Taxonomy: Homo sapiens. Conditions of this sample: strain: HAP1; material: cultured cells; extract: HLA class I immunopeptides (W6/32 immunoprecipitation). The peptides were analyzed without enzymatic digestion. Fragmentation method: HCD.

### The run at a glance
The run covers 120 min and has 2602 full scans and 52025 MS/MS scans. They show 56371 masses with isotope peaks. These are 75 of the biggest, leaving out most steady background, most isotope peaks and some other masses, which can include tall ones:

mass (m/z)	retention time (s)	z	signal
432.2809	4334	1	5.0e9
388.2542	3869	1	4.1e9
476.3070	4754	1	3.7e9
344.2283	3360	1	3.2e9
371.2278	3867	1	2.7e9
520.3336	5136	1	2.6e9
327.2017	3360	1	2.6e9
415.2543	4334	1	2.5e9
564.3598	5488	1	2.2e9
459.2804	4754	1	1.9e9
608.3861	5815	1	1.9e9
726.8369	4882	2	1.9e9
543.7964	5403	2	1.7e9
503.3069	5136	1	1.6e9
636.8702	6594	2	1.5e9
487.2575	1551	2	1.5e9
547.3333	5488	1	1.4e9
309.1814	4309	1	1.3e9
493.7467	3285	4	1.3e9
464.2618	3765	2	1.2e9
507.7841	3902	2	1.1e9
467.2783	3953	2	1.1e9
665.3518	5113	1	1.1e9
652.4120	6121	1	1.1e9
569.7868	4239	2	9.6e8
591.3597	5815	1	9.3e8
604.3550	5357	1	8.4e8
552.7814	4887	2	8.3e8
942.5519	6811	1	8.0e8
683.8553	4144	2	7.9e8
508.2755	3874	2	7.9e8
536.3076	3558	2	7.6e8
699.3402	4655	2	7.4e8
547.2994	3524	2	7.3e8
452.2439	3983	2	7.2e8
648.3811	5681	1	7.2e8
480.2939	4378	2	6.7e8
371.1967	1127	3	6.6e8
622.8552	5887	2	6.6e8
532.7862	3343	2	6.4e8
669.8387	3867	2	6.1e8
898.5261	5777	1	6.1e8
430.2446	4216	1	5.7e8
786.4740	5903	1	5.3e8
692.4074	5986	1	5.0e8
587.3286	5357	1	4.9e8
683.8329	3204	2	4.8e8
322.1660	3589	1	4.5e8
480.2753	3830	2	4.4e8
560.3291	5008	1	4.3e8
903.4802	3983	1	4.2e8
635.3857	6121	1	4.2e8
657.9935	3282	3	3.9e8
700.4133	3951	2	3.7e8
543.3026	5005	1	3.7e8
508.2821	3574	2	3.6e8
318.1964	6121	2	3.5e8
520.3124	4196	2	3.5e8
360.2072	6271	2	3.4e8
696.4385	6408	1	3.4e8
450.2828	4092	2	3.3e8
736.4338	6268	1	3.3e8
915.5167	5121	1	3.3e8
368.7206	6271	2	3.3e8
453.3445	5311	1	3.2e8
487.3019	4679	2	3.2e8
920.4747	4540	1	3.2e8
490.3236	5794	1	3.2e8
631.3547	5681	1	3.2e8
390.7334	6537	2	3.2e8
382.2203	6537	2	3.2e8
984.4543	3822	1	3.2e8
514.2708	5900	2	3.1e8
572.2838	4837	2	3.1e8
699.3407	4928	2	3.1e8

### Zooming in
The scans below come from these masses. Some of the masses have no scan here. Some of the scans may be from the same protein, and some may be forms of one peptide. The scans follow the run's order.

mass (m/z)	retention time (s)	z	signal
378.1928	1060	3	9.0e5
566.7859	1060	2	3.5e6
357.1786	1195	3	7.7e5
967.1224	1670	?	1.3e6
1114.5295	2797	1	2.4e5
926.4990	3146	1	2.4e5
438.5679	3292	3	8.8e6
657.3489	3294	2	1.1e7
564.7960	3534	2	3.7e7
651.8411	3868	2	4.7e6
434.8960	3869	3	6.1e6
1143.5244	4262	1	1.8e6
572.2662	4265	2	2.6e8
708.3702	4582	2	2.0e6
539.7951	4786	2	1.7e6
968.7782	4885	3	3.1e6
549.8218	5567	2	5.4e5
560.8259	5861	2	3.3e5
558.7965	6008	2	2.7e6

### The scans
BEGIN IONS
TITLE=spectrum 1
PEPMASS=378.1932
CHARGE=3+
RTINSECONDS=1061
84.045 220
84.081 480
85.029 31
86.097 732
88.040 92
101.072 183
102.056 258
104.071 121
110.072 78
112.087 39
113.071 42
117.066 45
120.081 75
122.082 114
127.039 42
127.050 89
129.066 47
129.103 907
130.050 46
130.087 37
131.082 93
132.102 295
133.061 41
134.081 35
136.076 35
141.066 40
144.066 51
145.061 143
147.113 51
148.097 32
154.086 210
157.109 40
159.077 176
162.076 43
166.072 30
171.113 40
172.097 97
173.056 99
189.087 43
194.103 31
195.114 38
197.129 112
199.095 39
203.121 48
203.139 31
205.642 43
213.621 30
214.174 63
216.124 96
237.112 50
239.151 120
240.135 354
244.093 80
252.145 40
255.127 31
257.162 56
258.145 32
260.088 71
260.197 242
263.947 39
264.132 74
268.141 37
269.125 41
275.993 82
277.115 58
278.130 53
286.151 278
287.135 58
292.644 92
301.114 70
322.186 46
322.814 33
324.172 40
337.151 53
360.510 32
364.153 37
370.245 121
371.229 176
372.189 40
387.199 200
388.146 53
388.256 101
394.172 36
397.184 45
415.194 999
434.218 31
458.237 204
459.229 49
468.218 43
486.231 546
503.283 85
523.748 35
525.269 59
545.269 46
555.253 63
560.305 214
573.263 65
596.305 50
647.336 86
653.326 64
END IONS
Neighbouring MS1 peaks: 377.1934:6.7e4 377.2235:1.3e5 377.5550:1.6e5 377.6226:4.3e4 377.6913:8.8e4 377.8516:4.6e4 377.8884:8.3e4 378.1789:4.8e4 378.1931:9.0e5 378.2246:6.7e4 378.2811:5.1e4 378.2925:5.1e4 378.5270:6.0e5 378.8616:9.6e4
Putative IDs: {"REEASGDQKL": 0.99}
Identified fragments: immonium E-H2O (84.045), immonium K-NH3 (84.081), immonium L/I (86.097), immonium D (88.040), immonium Q (101.072), immonium E (102.056), immonium R-NH3 (112.087), y1 (132.102), b3-H2O++ (199.095), y4++ (252.145), internal SGD (260.088), y2 (260.197), b2-H2O (268.141), b2-NH3 (269.125), b5-H2O++ (278.130), b2 (286.151), b5++ (287.135), internal GDQ (301.114), y6++ (324.172), b7-H2O++ (364.153), y3-H2O (370.245), y3-NH3 (371.229), precursor-H2O+++ (372.189), a3 (387.199), internal SGDQ (388.146), y3 (388.256), b3-H2O (397.184), b3 (415.194), a4 (458.237), b4-H2O (468.218), b4 (486.231), y4 (503.283), a5 (545.269), b5-H2O (555.253), y5 (560.305), b5 (573.263), y6 (647.336)

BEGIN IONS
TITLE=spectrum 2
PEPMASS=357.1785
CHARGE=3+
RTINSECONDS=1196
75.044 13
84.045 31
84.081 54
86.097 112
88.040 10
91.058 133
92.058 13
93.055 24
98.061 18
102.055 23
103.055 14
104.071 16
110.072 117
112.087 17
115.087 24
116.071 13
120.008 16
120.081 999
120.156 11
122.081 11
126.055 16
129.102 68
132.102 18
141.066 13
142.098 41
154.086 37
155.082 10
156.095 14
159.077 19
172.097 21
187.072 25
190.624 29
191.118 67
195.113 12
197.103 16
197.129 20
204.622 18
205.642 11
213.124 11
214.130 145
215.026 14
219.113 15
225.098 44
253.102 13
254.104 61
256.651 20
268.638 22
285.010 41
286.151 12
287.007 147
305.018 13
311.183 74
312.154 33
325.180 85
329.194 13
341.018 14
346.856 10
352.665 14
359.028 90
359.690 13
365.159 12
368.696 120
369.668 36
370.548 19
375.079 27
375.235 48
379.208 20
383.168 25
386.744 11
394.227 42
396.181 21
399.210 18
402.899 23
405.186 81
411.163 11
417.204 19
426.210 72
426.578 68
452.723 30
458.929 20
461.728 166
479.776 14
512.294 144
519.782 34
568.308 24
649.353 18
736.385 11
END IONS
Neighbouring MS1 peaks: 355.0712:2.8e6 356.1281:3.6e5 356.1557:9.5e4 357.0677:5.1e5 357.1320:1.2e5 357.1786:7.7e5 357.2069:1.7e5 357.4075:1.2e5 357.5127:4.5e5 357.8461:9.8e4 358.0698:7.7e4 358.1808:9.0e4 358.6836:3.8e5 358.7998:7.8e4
Putative IDs: {"FADSHHRSI": 0.99}
Identified fragments: immonium L/I (86.097), immonium D (88.040), immonium H (110.072), immonium R-NH3 (112.087), immonium F (120.081), y1 (132.102), internal AD-CO (159.077), internal AD (187.072), a2 (191.118), internal SH-CO (197.103), b2 (219.113), internal SH (225.098), y4++ (256.651), y5++ (325.180), y6-H2O++ (359.690), y6++ (368.696), y3 (375.235), internal ADSH (411.163), y7-H2O++ (417.204), y7++ (426.210), y8-H2O++ (452.723), y8++ (461.728), y4 (512.294), y5 (649.353), y6 (736.385)

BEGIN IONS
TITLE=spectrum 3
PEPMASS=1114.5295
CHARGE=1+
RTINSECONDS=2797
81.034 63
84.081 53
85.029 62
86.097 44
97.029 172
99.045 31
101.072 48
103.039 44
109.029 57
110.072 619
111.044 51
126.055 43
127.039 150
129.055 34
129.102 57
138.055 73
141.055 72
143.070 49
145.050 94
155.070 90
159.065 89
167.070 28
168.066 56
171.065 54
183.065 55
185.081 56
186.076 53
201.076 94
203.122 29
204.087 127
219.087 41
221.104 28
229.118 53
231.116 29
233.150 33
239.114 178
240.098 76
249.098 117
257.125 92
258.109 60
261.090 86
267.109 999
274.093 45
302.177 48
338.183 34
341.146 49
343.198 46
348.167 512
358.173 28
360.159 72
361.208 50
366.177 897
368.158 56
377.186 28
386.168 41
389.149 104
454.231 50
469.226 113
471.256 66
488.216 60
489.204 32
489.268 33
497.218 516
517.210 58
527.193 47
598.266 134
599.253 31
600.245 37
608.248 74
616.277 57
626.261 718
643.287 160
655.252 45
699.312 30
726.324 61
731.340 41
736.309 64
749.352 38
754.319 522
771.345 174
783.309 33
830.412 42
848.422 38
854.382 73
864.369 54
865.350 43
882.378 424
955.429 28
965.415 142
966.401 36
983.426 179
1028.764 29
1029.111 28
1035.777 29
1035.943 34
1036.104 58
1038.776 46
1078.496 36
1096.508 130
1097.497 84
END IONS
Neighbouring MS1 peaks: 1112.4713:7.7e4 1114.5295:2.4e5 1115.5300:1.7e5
Putative IDs: {"HEVMEQQTL": 0.50, "HEVMEQQTI": 0.50}
The sequence fits with Ile and with Leu.
Identified fragments, taking the likeliest candidate: immonium L/I (86.097), immonium Q (101.072), immonium H (110.072), internal VM-CO (203.122), internal EV (229.118), internal VM (231.116), y2 (233.150), a2 (239.114), internal EQ-H2O (240.098), internal QQ (257.125), internal EQ (258.109), internal ME (261.090), b2 (267.109), a3 (338.183), y3-H2O (343.198), internal QQT (358.173), internal EVM (360.159), y3 (361.208), b3 (366.177), internal EQQ-H2O (368.158), internal EQQ (386.168), internal MEQ (389.149), a4 (469.226), y4-H2O (471.256), internal VMEQ (488.216), internal EVME (489.204), y4 (489.268), b4 (497.218), internal MEQQ (517.210), a5 (598.266), b5-H2O (608.248), b5 (626.261), a6 (726.324), y6-H2O (731.340), b6-H2O (736.309), y6 (749.352), b6 (754.319), y7-H2O (830.412), y7 (848.422), a7 (854.382), b7-H2O (864.369), b7-NH3 (865.350), b7 (882.378), a8 (955.429), b8-H2O (965.415), b8-NH3 (966.401), b8 (983.426), precursor-H2O (1096.508), precursor-NH3 (1097.497)

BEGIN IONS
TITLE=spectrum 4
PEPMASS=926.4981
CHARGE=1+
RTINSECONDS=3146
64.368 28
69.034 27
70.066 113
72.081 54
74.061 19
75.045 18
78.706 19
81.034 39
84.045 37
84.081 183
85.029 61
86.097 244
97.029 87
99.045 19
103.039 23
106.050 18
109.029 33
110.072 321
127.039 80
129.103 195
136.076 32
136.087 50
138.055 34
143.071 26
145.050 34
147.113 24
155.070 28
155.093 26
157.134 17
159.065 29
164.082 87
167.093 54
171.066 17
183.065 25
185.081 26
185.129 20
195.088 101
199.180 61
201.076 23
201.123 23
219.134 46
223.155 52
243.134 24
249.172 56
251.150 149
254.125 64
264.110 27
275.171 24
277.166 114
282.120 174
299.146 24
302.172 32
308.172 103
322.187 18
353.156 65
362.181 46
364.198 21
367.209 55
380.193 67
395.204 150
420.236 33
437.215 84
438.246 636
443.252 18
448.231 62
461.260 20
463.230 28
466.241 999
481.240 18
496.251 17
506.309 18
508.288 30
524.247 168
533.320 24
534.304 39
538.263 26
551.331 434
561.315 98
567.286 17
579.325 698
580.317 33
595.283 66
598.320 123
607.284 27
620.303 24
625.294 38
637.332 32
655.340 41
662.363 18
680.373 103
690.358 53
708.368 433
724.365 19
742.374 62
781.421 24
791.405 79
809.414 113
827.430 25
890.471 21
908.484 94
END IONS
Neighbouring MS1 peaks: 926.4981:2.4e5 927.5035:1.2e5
Putative IDs: {"ALSGHLETV": 0.99}
Identified fragments: immonium V (72.081), immonium T (74.061), immonium E-H2O (84.045), immonium L/I (86.097), immonium H (110.072), a2 (157.134), internal GH-CO (167.093), b2 (185.129), internal GH (195.088), y2-H2O (201.123), y2 (219.134), internal HL-CO (223.155), internal LE (243.134), internal HL (251.150), internal SGH-H2O (264.110), internal SGH (282.120), internal GHL (308.172), internal HLE-H2O (362.181), internal HLE (380.193), internal LSGH (395.204), internal GHLE (437.215), a5 (438.246), y4-H2O (443.252), b5-H2O (448.231), y4 (461.260), b5 (466.241), internal HLET (481.240), a6 (551.331), b6-H2O (561.315), b6 (579.325), y5 (598.320), y6-H2O (637.332), y6 (655.340), a7 (680.373), b7-H2O (690.358), b7 (708.368), y7-H2O (724.365), y7 (742.374), a8 (781.421), b8-H2O (791.405), b8 (809.414), precursor-H2O (908.484)

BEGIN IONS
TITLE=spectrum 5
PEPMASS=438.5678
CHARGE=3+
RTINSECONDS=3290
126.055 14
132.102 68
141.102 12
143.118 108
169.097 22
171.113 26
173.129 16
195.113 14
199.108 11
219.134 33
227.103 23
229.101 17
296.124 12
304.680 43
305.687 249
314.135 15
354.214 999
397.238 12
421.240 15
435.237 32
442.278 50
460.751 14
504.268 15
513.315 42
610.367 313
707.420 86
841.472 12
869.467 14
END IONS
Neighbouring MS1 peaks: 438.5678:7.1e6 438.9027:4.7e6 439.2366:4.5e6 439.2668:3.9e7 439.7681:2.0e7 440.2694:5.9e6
Putative IDs: {"REKQPMVPESL": 0.90}
Identified fragments: y1 (132.102), y2 (219.134), b7++ (435.237), a7 (841.472), b7 (869.467)

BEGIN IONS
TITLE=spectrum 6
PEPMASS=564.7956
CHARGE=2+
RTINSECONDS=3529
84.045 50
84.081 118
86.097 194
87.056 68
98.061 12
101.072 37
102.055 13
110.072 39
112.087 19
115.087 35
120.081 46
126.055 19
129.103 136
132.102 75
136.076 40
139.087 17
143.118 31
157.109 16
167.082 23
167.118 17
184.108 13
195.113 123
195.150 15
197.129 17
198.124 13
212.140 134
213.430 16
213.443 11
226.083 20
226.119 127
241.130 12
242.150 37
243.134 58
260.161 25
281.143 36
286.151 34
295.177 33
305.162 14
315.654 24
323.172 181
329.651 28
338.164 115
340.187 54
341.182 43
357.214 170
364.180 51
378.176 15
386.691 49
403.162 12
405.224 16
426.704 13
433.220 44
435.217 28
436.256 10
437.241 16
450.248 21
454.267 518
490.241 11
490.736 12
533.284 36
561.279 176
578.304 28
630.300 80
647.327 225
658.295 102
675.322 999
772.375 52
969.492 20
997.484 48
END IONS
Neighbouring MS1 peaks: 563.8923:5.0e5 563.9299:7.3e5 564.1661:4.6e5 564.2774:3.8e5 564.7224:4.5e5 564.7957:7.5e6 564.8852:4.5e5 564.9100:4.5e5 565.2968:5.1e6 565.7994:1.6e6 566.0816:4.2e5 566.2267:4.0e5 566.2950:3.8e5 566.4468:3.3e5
Putative IDs: {"REFQNPPQL": 0.99}
Identified fragments: immonium E-H2O (84.045), immonium L/I (86.097), immonium N (87.056), immonium Q (101.072), immonium E (102.055), immonium R-NH3 (112.087), immonium F (120.081), y1 (132.102), internal PP-CO (167.118), internal PP (195.113), internal PQ-CO (198.124), internal PQ (226.119), y2-H2O (242.150), y2-NH3 (243.134), y2 (260.161), b4++ (281.143), b2 (286.151), internal PPQ (323.172), b5-NH3++ (329.651), b5++ (338.164), y3-NH3 (340.187), y3 (357.214), b6-NH3++ (378.176), b6++ (386.691), a3 (405.224), b7-NH3++ (426.704), b3 (433.220), b7++ (435.217), y4-H2O (436.256), y4-NH3 (437.241), y4 (454.267), b8-H2O++ (490.241), b8-NH3++ (490.736), a4 (533.284), b4 (561.279), a5 (647.327), b5-NH3 (658.295), b5 (675.322), b6 (772.375), a8 (969.492), b8 (997.484)

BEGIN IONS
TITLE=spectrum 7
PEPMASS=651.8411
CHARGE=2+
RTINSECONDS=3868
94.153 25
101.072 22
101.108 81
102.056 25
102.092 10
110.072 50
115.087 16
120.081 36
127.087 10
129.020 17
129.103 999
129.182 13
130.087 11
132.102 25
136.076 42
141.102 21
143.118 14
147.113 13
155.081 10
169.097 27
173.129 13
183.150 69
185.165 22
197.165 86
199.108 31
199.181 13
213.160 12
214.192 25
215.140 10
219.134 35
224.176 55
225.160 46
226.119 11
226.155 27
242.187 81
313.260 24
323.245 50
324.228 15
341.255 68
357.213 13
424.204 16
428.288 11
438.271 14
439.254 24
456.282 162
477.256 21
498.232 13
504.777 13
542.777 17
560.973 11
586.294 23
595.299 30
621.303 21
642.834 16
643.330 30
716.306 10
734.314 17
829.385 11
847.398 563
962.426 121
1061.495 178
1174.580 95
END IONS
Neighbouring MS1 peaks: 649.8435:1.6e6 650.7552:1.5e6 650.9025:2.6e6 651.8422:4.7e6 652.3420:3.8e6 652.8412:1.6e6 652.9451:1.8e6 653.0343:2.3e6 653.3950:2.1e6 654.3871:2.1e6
Putative IDs: {"KLVDPERDMSL": 0.99}
Identified fragments: a1 (101.108), immonium E (102.056), y1 (132.102), internal LV-CO (185.165), internal LV (213.160), a2 (214.192), y2 (219.134), b2-H2O (224.176), b2-NH3 (225.160), b2 (242.187), a3 (313.260), b3-H2O (323.245), b3-NH3 (324.228), b3 (341.255), y7++ (424.204), a4 (428.288), b4-H2O (438.271), b4-NH3 (439.254), b4 (456.282), b8++ (477.256), internal DPER (498.232), b9++ (542.777), b10++ (586.294), y5 (621.303), precursor-H2O++ (642.834), precursor-NH3++ (643.330), internal PERDMS (716.306), y7-H2O (829.385), y7 (847.398), y8 (962.426), y9 (1061.495), y10 (1174.580)

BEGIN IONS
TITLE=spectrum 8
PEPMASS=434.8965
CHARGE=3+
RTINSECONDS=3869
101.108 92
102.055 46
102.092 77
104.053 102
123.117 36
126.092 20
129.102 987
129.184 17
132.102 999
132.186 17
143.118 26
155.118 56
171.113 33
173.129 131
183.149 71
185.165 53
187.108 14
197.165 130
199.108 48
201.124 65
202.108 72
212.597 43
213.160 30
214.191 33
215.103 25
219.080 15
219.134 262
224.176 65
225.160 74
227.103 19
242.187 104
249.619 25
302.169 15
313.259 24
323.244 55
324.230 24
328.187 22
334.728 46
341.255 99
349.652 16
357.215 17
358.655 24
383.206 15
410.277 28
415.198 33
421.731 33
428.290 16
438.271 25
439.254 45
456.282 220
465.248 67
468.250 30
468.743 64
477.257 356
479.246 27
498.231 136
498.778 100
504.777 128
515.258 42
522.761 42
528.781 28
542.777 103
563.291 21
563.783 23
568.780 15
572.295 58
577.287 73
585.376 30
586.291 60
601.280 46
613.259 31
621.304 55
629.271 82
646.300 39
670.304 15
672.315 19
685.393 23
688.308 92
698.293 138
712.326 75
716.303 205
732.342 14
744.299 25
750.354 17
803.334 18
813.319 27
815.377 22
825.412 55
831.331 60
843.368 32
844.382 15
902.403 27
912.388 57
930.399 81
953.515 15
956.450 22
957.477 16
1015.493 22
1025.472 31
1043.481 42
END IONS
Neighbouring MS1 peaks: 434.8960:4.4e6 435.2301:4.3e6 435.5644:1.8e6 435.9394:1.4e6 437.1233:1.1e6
The same neutral mass as scan 7, in a different charge state and at about the same time. The peaks in common include scan 7's b3, b4, b8++, b9++, b10++, y1, y2 and y5.
Putative IDs: {"KLVDPERDMSL": 0.99}
Identified fragments: a1 (101.108), immonium E (102.055), immonium M (104.053), y1 (132.102), internal LV-CO (185.165), internal VD-CO (187.108), internal PE-CO (199.108), y2-H2O (201.124), internal LV (213.160), a2 (214.191), internal VD (215.103), internal MS (219.080), y2 (219.134), b2-H2O (224.176), b2-NH3 (225.160), internal PE (227.103), b2 (242.187), a3 (313.259), b3-H2O (323.244), b3-NH3 (324.230), internal LVD (328.187), b3 (341.255), internal PER (383.206), y7-H2O++ (415.198), a4 (428.290), b4-H2O (438.271), b4-NH3 (439.254), b4 (456.282), b8-H2O++ (468.250), b8-NH3++ (468.743), b8++ (477.257), internal DPER (498.231), b9++ (542.777), b10-H2O++ (577.287), b10++ (586.291), y5 (621.304), internal PERDM (629.271), internal PERDMS (716.303), y6-H2O (732.342), b8 (953.515), y9-H2O (1043.481)

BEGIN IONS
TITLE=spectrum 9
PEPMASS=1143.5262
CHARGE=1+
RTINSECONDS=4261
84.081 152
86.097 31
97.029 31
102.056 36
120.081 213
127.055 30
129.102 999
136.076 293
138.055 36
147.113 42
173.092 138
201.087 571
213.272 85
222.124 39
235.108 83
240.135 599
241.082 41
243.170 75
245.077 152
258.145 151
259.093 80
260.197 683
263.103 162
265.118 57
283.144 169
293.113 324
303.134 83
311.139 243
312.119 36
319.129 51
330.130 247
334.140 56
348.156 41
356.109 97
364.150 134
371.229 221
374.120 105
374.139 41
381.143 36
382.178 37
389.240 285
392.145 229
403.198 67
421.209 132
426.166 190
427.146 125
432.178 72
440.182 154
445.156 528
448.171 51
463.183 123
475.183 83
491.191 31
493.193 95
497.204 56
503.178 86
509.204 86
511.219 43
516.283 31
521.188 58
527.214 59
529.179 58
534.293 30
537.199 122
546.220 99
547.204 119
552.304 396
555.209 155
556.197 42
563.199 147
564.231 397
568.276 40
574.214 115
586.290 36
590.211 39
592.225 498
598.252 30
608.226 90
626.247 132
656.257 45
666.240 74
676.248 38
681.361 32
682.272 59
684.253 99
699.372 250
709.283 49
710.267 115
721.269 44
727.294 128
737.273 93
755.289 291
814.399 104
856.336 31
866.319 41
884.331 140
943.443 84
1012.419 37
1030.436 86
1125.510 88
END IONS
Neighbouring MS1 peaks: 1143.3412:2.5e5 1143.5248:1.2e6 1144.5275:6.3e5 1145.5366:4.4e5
Putative IDs: {"AEEDFYEKL": 0.99}
Identified fragments: immonium K-NH3 (84.081), immonium L/I (86.097), immonium E (102.056), immonium F (120.081), immonium Y (136.076), a2 (173.092), b2 (201.087), y2 (260.197), b3 (330.130), internal EED-H2O (356.109), y3-H2O (371.229), internal EED (374.120), y3 (389.240), internal EDF (392.145), internal YEK-H2O (403.198), internal YEK (421.209), internal DFY (426.166), b4-H2O (427.146), internal FYE (440.182), b4 (445.156), internal EEDF (521.188), y4-H2O (534.293), y4 (552.304), internal EDFY (555.209), a5 (564.231), internal FYEK (568.276), b5-H2O (574.214), b5 (592.225), y5-H2O (681.361), y5 (699.372), a6 (727.294), b6-H2O (737.273), b6 (755.289), y6 (814.399), a7 (856.336), b7-H2O (866.319), b7 (884.331), y7 (943.443), b8 (1012.419), precursor-H2O (1125.510)

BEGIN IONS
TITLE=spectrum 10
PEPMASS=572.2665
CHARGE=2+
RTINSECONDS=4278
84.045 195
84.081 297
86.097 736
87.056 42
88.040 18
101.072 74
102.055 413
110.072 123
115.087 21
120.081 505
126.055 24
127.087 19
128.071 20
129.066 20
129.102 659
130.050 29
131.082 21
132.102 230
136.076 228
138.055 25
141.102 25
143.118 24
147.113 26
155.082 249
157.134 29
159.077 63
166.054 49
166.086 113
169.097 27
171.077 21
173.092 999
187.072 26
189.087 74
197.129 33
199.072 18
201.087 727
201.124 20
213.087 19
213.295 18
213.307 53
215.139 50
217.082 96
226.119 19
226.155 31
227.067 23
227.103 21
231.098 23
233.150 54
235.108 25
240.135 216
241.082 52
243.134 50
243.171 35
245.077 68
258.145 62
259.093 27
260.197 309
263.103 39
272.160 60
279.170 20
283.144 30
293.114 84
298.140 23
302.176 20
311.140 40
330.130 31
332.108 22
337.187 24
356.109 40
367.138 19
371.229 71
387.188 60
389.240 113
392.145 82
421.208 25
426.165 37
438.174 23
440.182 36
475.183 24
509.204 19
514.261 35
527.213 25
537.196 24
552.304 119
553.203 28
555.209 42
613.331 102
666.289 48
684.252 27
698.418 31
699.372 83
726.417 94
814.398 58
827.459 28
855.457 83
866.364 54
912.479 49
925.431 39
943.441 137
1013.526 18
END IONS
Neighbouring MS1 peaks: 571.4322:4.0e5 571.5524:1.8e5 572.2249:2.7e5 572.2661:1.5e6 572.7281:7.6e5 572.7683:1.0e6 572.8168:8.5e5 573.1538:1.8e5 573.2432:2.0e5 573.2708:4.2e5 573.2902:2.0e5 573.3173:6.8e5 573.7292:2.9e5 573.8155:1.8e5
Same neutral mass as scan 9, in a different charge state and at about the same time. Recurring here: scan 9's b2, b3, y2, y3, y4, y5, y6 and y7.
Putative IDs: {"AEEDFYEKL": 0.99}
Identified fragments: immonium E-H2O (84.045), immonium K-NH3 (84.081), immonium L/I (86.097), immonium D (88.040), immonium E (102.055), immonium F (120.081), y1 (132.102), immonium Y (136.076), a2 (173.092), b2 (201.087), internal ED-CO (217.082), internal ED-H2O (227.067), internal EE-CO (231.098), internal DF-CO (235.108), internal EK-H2O (240.135), internal EE-H2O (241.082), y2-NH3 (243.171), internal ED (245.077), internal EK (258.145), internal EE (259.093), y2 (260.197), internal DF (263.103), internal FY-CO (283.144), internal YE (293.114), internal FY (311.140), b3 (330.130), y3-H2O (371.229), y3 (389.240), internal EDF (392.145), internal YEK (421.208), internal DFY (426.165), internal FYE (440.182), y4 (552.304), internal EDFY (555.209), y5 (699.372), y6 (814.398), y7-H2O (925.431), y7 (943.441)

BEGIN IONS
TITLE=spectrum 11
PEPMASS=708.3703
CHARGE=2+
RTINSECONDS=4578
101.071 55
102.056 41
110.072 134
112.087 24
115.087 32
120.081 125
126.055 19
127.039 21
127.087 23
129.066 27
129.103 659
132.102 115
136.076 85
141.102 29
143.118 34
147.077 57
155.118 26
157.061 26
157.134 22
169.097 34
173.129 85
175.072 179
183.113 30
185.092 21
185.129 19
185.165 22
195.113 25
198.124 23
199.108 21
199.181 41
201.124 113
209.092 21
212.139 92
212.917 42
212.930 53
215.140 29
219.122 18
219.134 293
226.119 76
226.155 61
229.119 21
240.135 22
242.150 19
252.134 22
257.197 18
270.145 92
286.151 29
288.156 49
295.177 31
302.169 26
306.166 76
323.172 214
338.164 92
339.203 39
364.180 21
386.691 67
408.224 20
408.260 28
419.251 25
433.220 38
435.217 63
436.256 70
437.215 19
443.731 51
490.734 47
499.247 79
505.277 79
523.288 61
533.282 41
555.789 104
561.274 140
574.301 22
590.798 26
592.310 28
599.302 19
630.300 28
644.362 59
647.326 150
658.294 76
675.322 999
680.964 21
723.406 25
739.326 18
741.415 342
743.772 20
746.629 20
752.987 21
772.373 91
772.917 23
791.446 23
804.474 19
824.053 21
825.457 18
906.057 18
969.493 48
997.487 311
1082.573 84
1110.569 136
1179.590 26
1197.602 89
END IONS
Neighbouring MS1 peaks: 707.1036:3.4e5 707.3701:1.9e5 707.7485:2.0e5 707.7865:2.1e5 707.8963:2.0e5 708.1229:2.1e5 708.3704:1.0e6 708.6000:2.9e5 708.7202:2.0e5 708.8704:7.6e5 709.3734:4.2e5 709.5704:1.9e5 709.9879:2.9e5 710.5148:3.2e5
Against scan 6, the neutral mass is about 287.15 Da heavier. The peaks in common include that scan's b3, b4, b5, b6, b6++, b7++, b8 and y1. Shifted by that mass: that scan's y3 to 644.362 (y6 here), y4 to 741.415 (y7 here).
Putative IDs: {"REFQNPPQLSSL": 0.99}
Identified fragments: immonium Q (101.071), immonium E (102.056), immonium R-NH3 (112.087), immonium F (120.081), y1 (132.102), internal SS-CO (147.077), internal SS-H2O (157.061), internal SS (175.072), internal PP (195.113), internal PQ-CO (198.124), y2-H2O (201.124), y2 (219.134), internal PQ (226.119), internal QL (242.150), b2 (286.151), y3-H2O (288.156), y3 (306.166), internal PPQ (323.172), internal PQL (339.203), b6++ (386.691), y4 (419.251), b3 (433.220), b7++ (435.217), internal PPQL (436.256), internal QNPP (437.215), b8-NH3++ (490.734), b8++ (499.247), internal PPQLS (523.288), a4 (533.282), b9++ (555.789), b4 (561.274), b10-NH3++ (590.798), b10++ (599.302), y6 (644.362), a5 (647.326), b5-NH3 (658.294), b5 (675.322), y7-H2O (723.406), y7 (741.415), b6 (772.373), a8 (969.493), b8 (997.487), a9 (1082.573), b9 (1110.569), b10-H2O (1179.590), b10 (1197.602)

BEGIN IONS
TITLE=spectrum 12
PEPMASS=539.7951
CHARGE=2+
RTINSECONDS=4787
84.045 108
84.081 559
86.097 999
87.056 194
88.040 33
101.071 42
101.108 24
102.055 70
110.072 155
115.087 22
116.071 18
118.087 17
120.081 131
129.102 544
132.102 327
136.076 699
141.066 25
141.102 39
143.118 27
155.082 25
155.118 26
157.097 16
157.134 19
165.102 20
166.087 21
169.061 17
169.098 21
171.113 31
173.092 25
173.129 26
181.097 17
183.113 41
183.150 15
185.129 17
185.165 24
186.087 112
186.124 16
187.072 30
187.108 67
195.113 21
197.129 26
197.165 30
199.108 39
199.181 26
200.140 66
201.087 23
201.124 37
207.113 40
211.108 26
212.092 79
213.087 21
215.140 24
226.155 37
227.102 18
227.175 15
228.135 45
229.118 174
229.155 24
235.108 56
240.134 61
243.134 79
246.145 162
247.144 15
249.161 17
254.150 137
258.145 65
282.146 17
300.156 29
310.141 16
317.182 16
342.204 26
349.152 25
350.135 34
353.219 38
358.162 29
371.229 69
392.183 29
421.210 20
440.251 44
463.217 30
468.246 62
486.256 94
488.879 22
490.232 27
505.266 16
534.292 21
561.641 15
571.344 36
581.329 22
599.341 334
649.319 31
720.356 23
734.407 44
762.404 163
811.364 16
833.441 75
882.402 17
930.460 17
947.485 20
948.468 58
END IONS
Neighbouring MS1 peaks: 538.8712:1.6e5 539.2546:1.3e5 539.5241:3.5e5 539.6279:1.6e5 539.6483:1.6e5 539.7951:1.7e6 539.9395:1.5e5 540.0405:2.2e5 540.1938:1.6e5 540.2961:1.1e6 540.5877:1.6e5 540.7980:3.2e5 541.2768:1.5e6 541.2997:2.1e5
Putative IDs: {"KEIDIYANL": 0.99}
Identified fragments: immonium E-H2O (84.045), immonium K-NH3 (84.081), immonium L/I (86.097), immonium N (87.056), immonium D (88.040), a1 (101.108), immonium E (102.055), y1 (132.102), immonium Y (136.076), internal AN (186.087), internal YA-CO (207.113), internal EI-CO (215.140), y2-H2O (228.135), y2-NH3 (229.118), internal YA (235.108), b2-H2O (240.134), internal EI (243.134), y2 (246.145), b2 (258.145), y3-NH3 (300.156), y3 (317.182), internal IDI (342.204), internal YAN (349.152), b3-H2O (353.219), internal EID (358.162), b3 (371.229), internal DIY (392.183), y4-NH3 (463.217), b4-H2O (468.246), b4 (486.256), internal IDIY (505.266), a5 (571.344), b5-H2O (581.329), b5 (599.341), a6 (734.407), b6 (762.404), b7 (833.441), b8-NH3 (930.460), b8 (947.485)

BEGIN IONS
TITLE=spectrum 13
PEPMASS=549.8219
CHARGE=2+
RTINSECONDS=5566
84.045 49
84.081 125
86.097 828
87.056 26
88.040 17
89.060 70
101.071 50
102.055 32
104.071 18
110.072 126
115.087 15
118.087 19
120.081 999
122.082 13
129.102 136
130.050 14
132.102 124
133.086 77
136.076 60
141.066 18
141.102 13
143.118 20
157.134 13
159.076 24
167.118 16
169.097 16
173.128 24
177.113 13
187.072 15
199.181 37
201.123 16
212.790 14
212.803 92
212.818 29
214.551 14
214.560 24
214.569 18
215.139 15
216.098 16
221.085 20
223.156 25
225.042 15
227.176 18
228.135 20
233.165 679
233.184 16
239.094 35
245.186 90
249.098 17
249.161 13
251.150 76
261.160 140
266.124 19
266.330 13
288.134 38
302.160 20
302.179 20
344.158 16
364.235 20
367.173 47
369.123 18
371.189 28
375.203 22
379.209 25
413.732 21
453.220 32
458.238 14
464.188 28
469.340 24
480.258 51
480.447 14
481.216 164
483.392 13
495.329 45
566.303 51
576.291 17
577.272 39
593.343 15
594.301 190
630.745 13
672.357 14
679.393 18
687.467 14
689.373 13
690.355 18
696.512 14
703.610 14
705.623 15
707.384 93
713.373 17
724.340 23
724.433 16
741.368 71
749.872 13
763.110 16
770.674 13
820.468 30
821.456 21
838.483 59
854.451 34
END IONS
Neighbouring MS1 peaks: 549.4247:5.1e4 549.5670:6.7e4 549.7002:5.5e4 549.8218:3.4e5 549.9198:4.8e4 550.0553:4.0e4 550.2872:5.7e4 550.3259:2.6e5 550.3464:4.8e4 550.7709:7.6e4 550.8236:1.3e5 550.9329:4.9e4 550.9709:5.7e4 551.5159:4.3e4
Putative IDs: {"FLNTQHILL": 0.99}
Identified fragments: immonium Q-NH3 (84.045), immonium L/I (86.097), immonium N (87.056), immonium Q (101.071), immonium H (110.072), immonium F (120.081), y1 (132.102), internal NT (216.098), internal HI-CO (223.156), y2-H2O (227.176), internal LN (228.135), a2 (233.165), y2 (245.186), internal HI (251.150), b2 (261.160), internal QH (266.124), internal NTQ (344.158), internal HIL (364.235), internal TQH (367.173), b6++ (371.189), b3 (375.203), internal QHI (379.209), b4-H2O (458.238), internal TQHI (480.258), internal NTQH (481.216), y4 (495.329), a6 (713.373), b6-NH3 (724.340), y6 (724.433), b6 (741.368), y7-H2O (820.468), y7-NH3 (821.456), y7 (838.483), b7 (854.451)

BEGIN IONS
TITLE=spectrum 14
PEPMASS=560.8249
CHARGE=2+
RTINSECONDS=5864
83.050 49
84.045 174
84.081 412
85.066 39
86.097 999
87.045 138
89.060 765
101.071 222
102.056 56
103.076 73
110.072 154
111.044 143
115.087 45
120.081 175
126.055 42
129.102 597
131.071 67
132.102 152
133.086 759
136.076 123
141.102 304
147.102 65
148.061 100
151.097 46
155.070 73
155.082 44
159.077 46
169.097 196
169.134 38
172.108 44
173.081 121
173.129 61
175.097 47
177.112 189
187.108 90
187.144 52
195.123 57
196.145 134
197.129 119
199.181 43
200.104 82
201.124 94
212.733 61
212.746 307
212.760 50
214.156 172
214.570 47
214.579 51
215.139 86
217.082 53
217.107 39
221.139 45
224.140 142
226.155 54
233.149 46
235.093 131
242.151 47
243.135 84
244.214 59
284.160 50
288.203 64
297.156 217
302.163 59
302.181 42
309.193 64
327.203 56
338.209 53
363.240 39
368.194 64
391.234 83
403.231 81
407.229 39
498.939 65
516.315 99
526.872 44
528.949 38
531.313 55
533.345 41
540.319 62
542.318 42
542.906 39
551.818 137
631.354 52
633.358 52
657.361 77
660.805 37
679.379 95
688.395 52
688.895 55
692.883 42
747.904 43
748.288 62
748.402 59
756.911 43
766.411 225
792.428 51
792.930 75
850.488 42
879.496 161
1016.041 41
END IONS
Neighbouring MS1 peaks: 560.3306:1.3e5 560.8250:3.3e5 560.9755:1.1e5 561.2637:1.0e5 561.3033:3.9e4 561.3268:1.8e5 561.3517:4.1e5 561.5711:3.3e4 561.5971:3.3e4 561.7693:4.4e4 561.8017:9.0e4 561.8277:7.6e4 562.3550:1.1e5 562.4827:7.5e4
Putative IDs: {"QLLSYIDRL": 0.99}
Identified fragments: immonium Q-NH3 (84.045), immonium L/I (86.097), a1 (101.071), y1 (132.102), immonium Y (136.076), a2 (214.156), b2-H2O (224.140), b2 (242.151), y2 (288.203), b3-NH3 (338.209), y3 (403.231), y4 (516.315), precursor-H2O++ (551.818), y5 (679.379), y6-H2O (748.402), y6 (766.411), y7 (879.496)

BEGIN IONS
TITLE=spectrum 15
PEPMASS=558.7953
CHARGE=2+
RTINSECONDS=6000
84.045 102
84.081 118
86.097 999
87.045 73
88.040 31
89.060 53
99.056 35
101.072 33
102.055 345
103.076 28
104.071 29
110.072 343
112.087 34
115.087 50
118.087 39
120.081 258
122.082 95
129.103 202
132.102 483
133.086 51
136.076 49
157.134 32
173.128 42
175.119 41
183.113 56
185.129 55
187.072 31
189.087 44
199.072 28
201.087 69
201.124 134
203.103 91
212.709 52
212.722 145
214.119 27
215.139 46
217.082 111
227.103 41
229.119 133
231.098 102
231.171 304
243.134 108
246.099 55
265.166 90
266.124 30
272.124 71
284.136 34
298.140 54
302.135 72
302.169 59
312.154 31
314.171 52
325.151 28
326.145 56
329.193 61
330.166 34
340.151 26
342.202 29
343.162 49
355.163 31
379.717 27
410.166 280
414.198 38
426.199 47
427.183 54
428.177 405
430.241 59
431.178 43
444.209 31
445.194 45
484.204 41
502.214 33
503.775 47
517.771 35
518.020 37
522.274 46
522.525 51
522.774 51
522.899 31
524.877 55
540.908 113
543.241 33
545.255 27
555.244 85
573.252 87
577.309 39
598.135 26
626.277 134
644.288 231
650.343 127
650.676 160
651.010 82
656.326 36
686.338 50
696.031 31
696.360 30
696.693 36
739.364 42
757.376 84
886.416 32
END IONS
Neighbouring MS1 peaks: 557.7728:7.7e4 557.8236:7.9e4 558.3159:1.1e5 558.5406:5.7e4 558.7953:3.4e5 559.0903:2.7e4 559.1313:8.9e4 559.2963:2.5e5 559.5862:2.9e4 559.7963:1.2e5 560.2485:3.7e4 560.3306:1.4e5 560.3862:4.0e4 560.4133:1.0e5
Putative IDs: {"TEAEAAALEVL": 0.99}
Identified fragments: immonium E-H2O (84.045), immonium L/I (86.097), immonium E (102.055), y1 (132.102), a2 (203.103), internal AAA (214.119), b2 (231.098), y2 (231.171), internal AEA (272.124), b3 (302.135), internal ALE (314.171), y3-H2O (342.202), internal AEAA (343.162), b4 (431.178), b5-H2O (484.204), b5 (502.214), a6 (545.255), b6-H2O (555.244), b6 (573.252), b7-H2O (626.277), b7 (644.288), b8-H2O (739.364), b8 (757.376), b9 (886.416)

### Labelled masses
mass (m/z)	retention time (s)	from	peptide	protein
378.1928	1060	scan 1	REEASGDQKL	REST
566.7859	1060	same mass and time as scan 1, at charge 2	REEASGDQKL	REST
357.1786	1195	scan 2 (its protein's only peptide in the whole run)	FADSHHRSI	SIX3 (rests on one peptide)
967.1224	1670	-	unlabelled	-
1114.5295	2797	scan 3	HEVMEQQTL (I or L uncertain)	MCM7 (or a close relative)
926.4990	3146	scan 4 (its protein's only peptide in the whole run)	ALSGHLETV	ANXA2 (or a close relative) (rests on one peptide)
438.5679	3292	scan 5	REKQPMVPESL	MCM7
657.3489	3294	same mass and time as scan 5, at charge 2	REKQPMVPESL	MCM7
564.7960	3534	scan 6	REFQNPPQL	ATG13
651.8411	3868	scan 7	KLVDPERDMSL	CAPRIN1
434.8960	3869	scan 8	KLVDPERDMSL	CAPRIN1
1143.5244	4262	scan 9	AEEDFYEKL	MCM7
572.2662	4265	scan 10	AEEDFYEKL	MCM7
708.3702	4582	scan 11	REFQNPPQLSSL	ATG13
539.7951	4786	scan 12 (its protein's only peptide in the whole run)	KEIDIYANL	C16orf87 (rests on one peptide)
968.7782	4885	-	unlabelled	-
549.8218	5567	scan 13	FLNTQHILL	SLC47A1 (or a close relative)
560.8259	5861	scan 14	QLLSYIDRL	MCM7
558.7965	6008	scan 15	TEAEAAALEVL	ZWINT

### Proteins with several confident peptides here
- Scans 3, 5, 9, 10 and 14: 4 peptides of DNA replication licensing factor MCM7 (MCM7, P33993). These scans cover residues 328-336, 389-397, 459-467 and 567-577 of its 719 residues. 1 of the peptides could also come from a close relative.
- Scans 6 and 11: 2 peptides of Autophagy-related protein 13 (ATG13, O75143). These scans cover residues 468-479 of its 517 residues.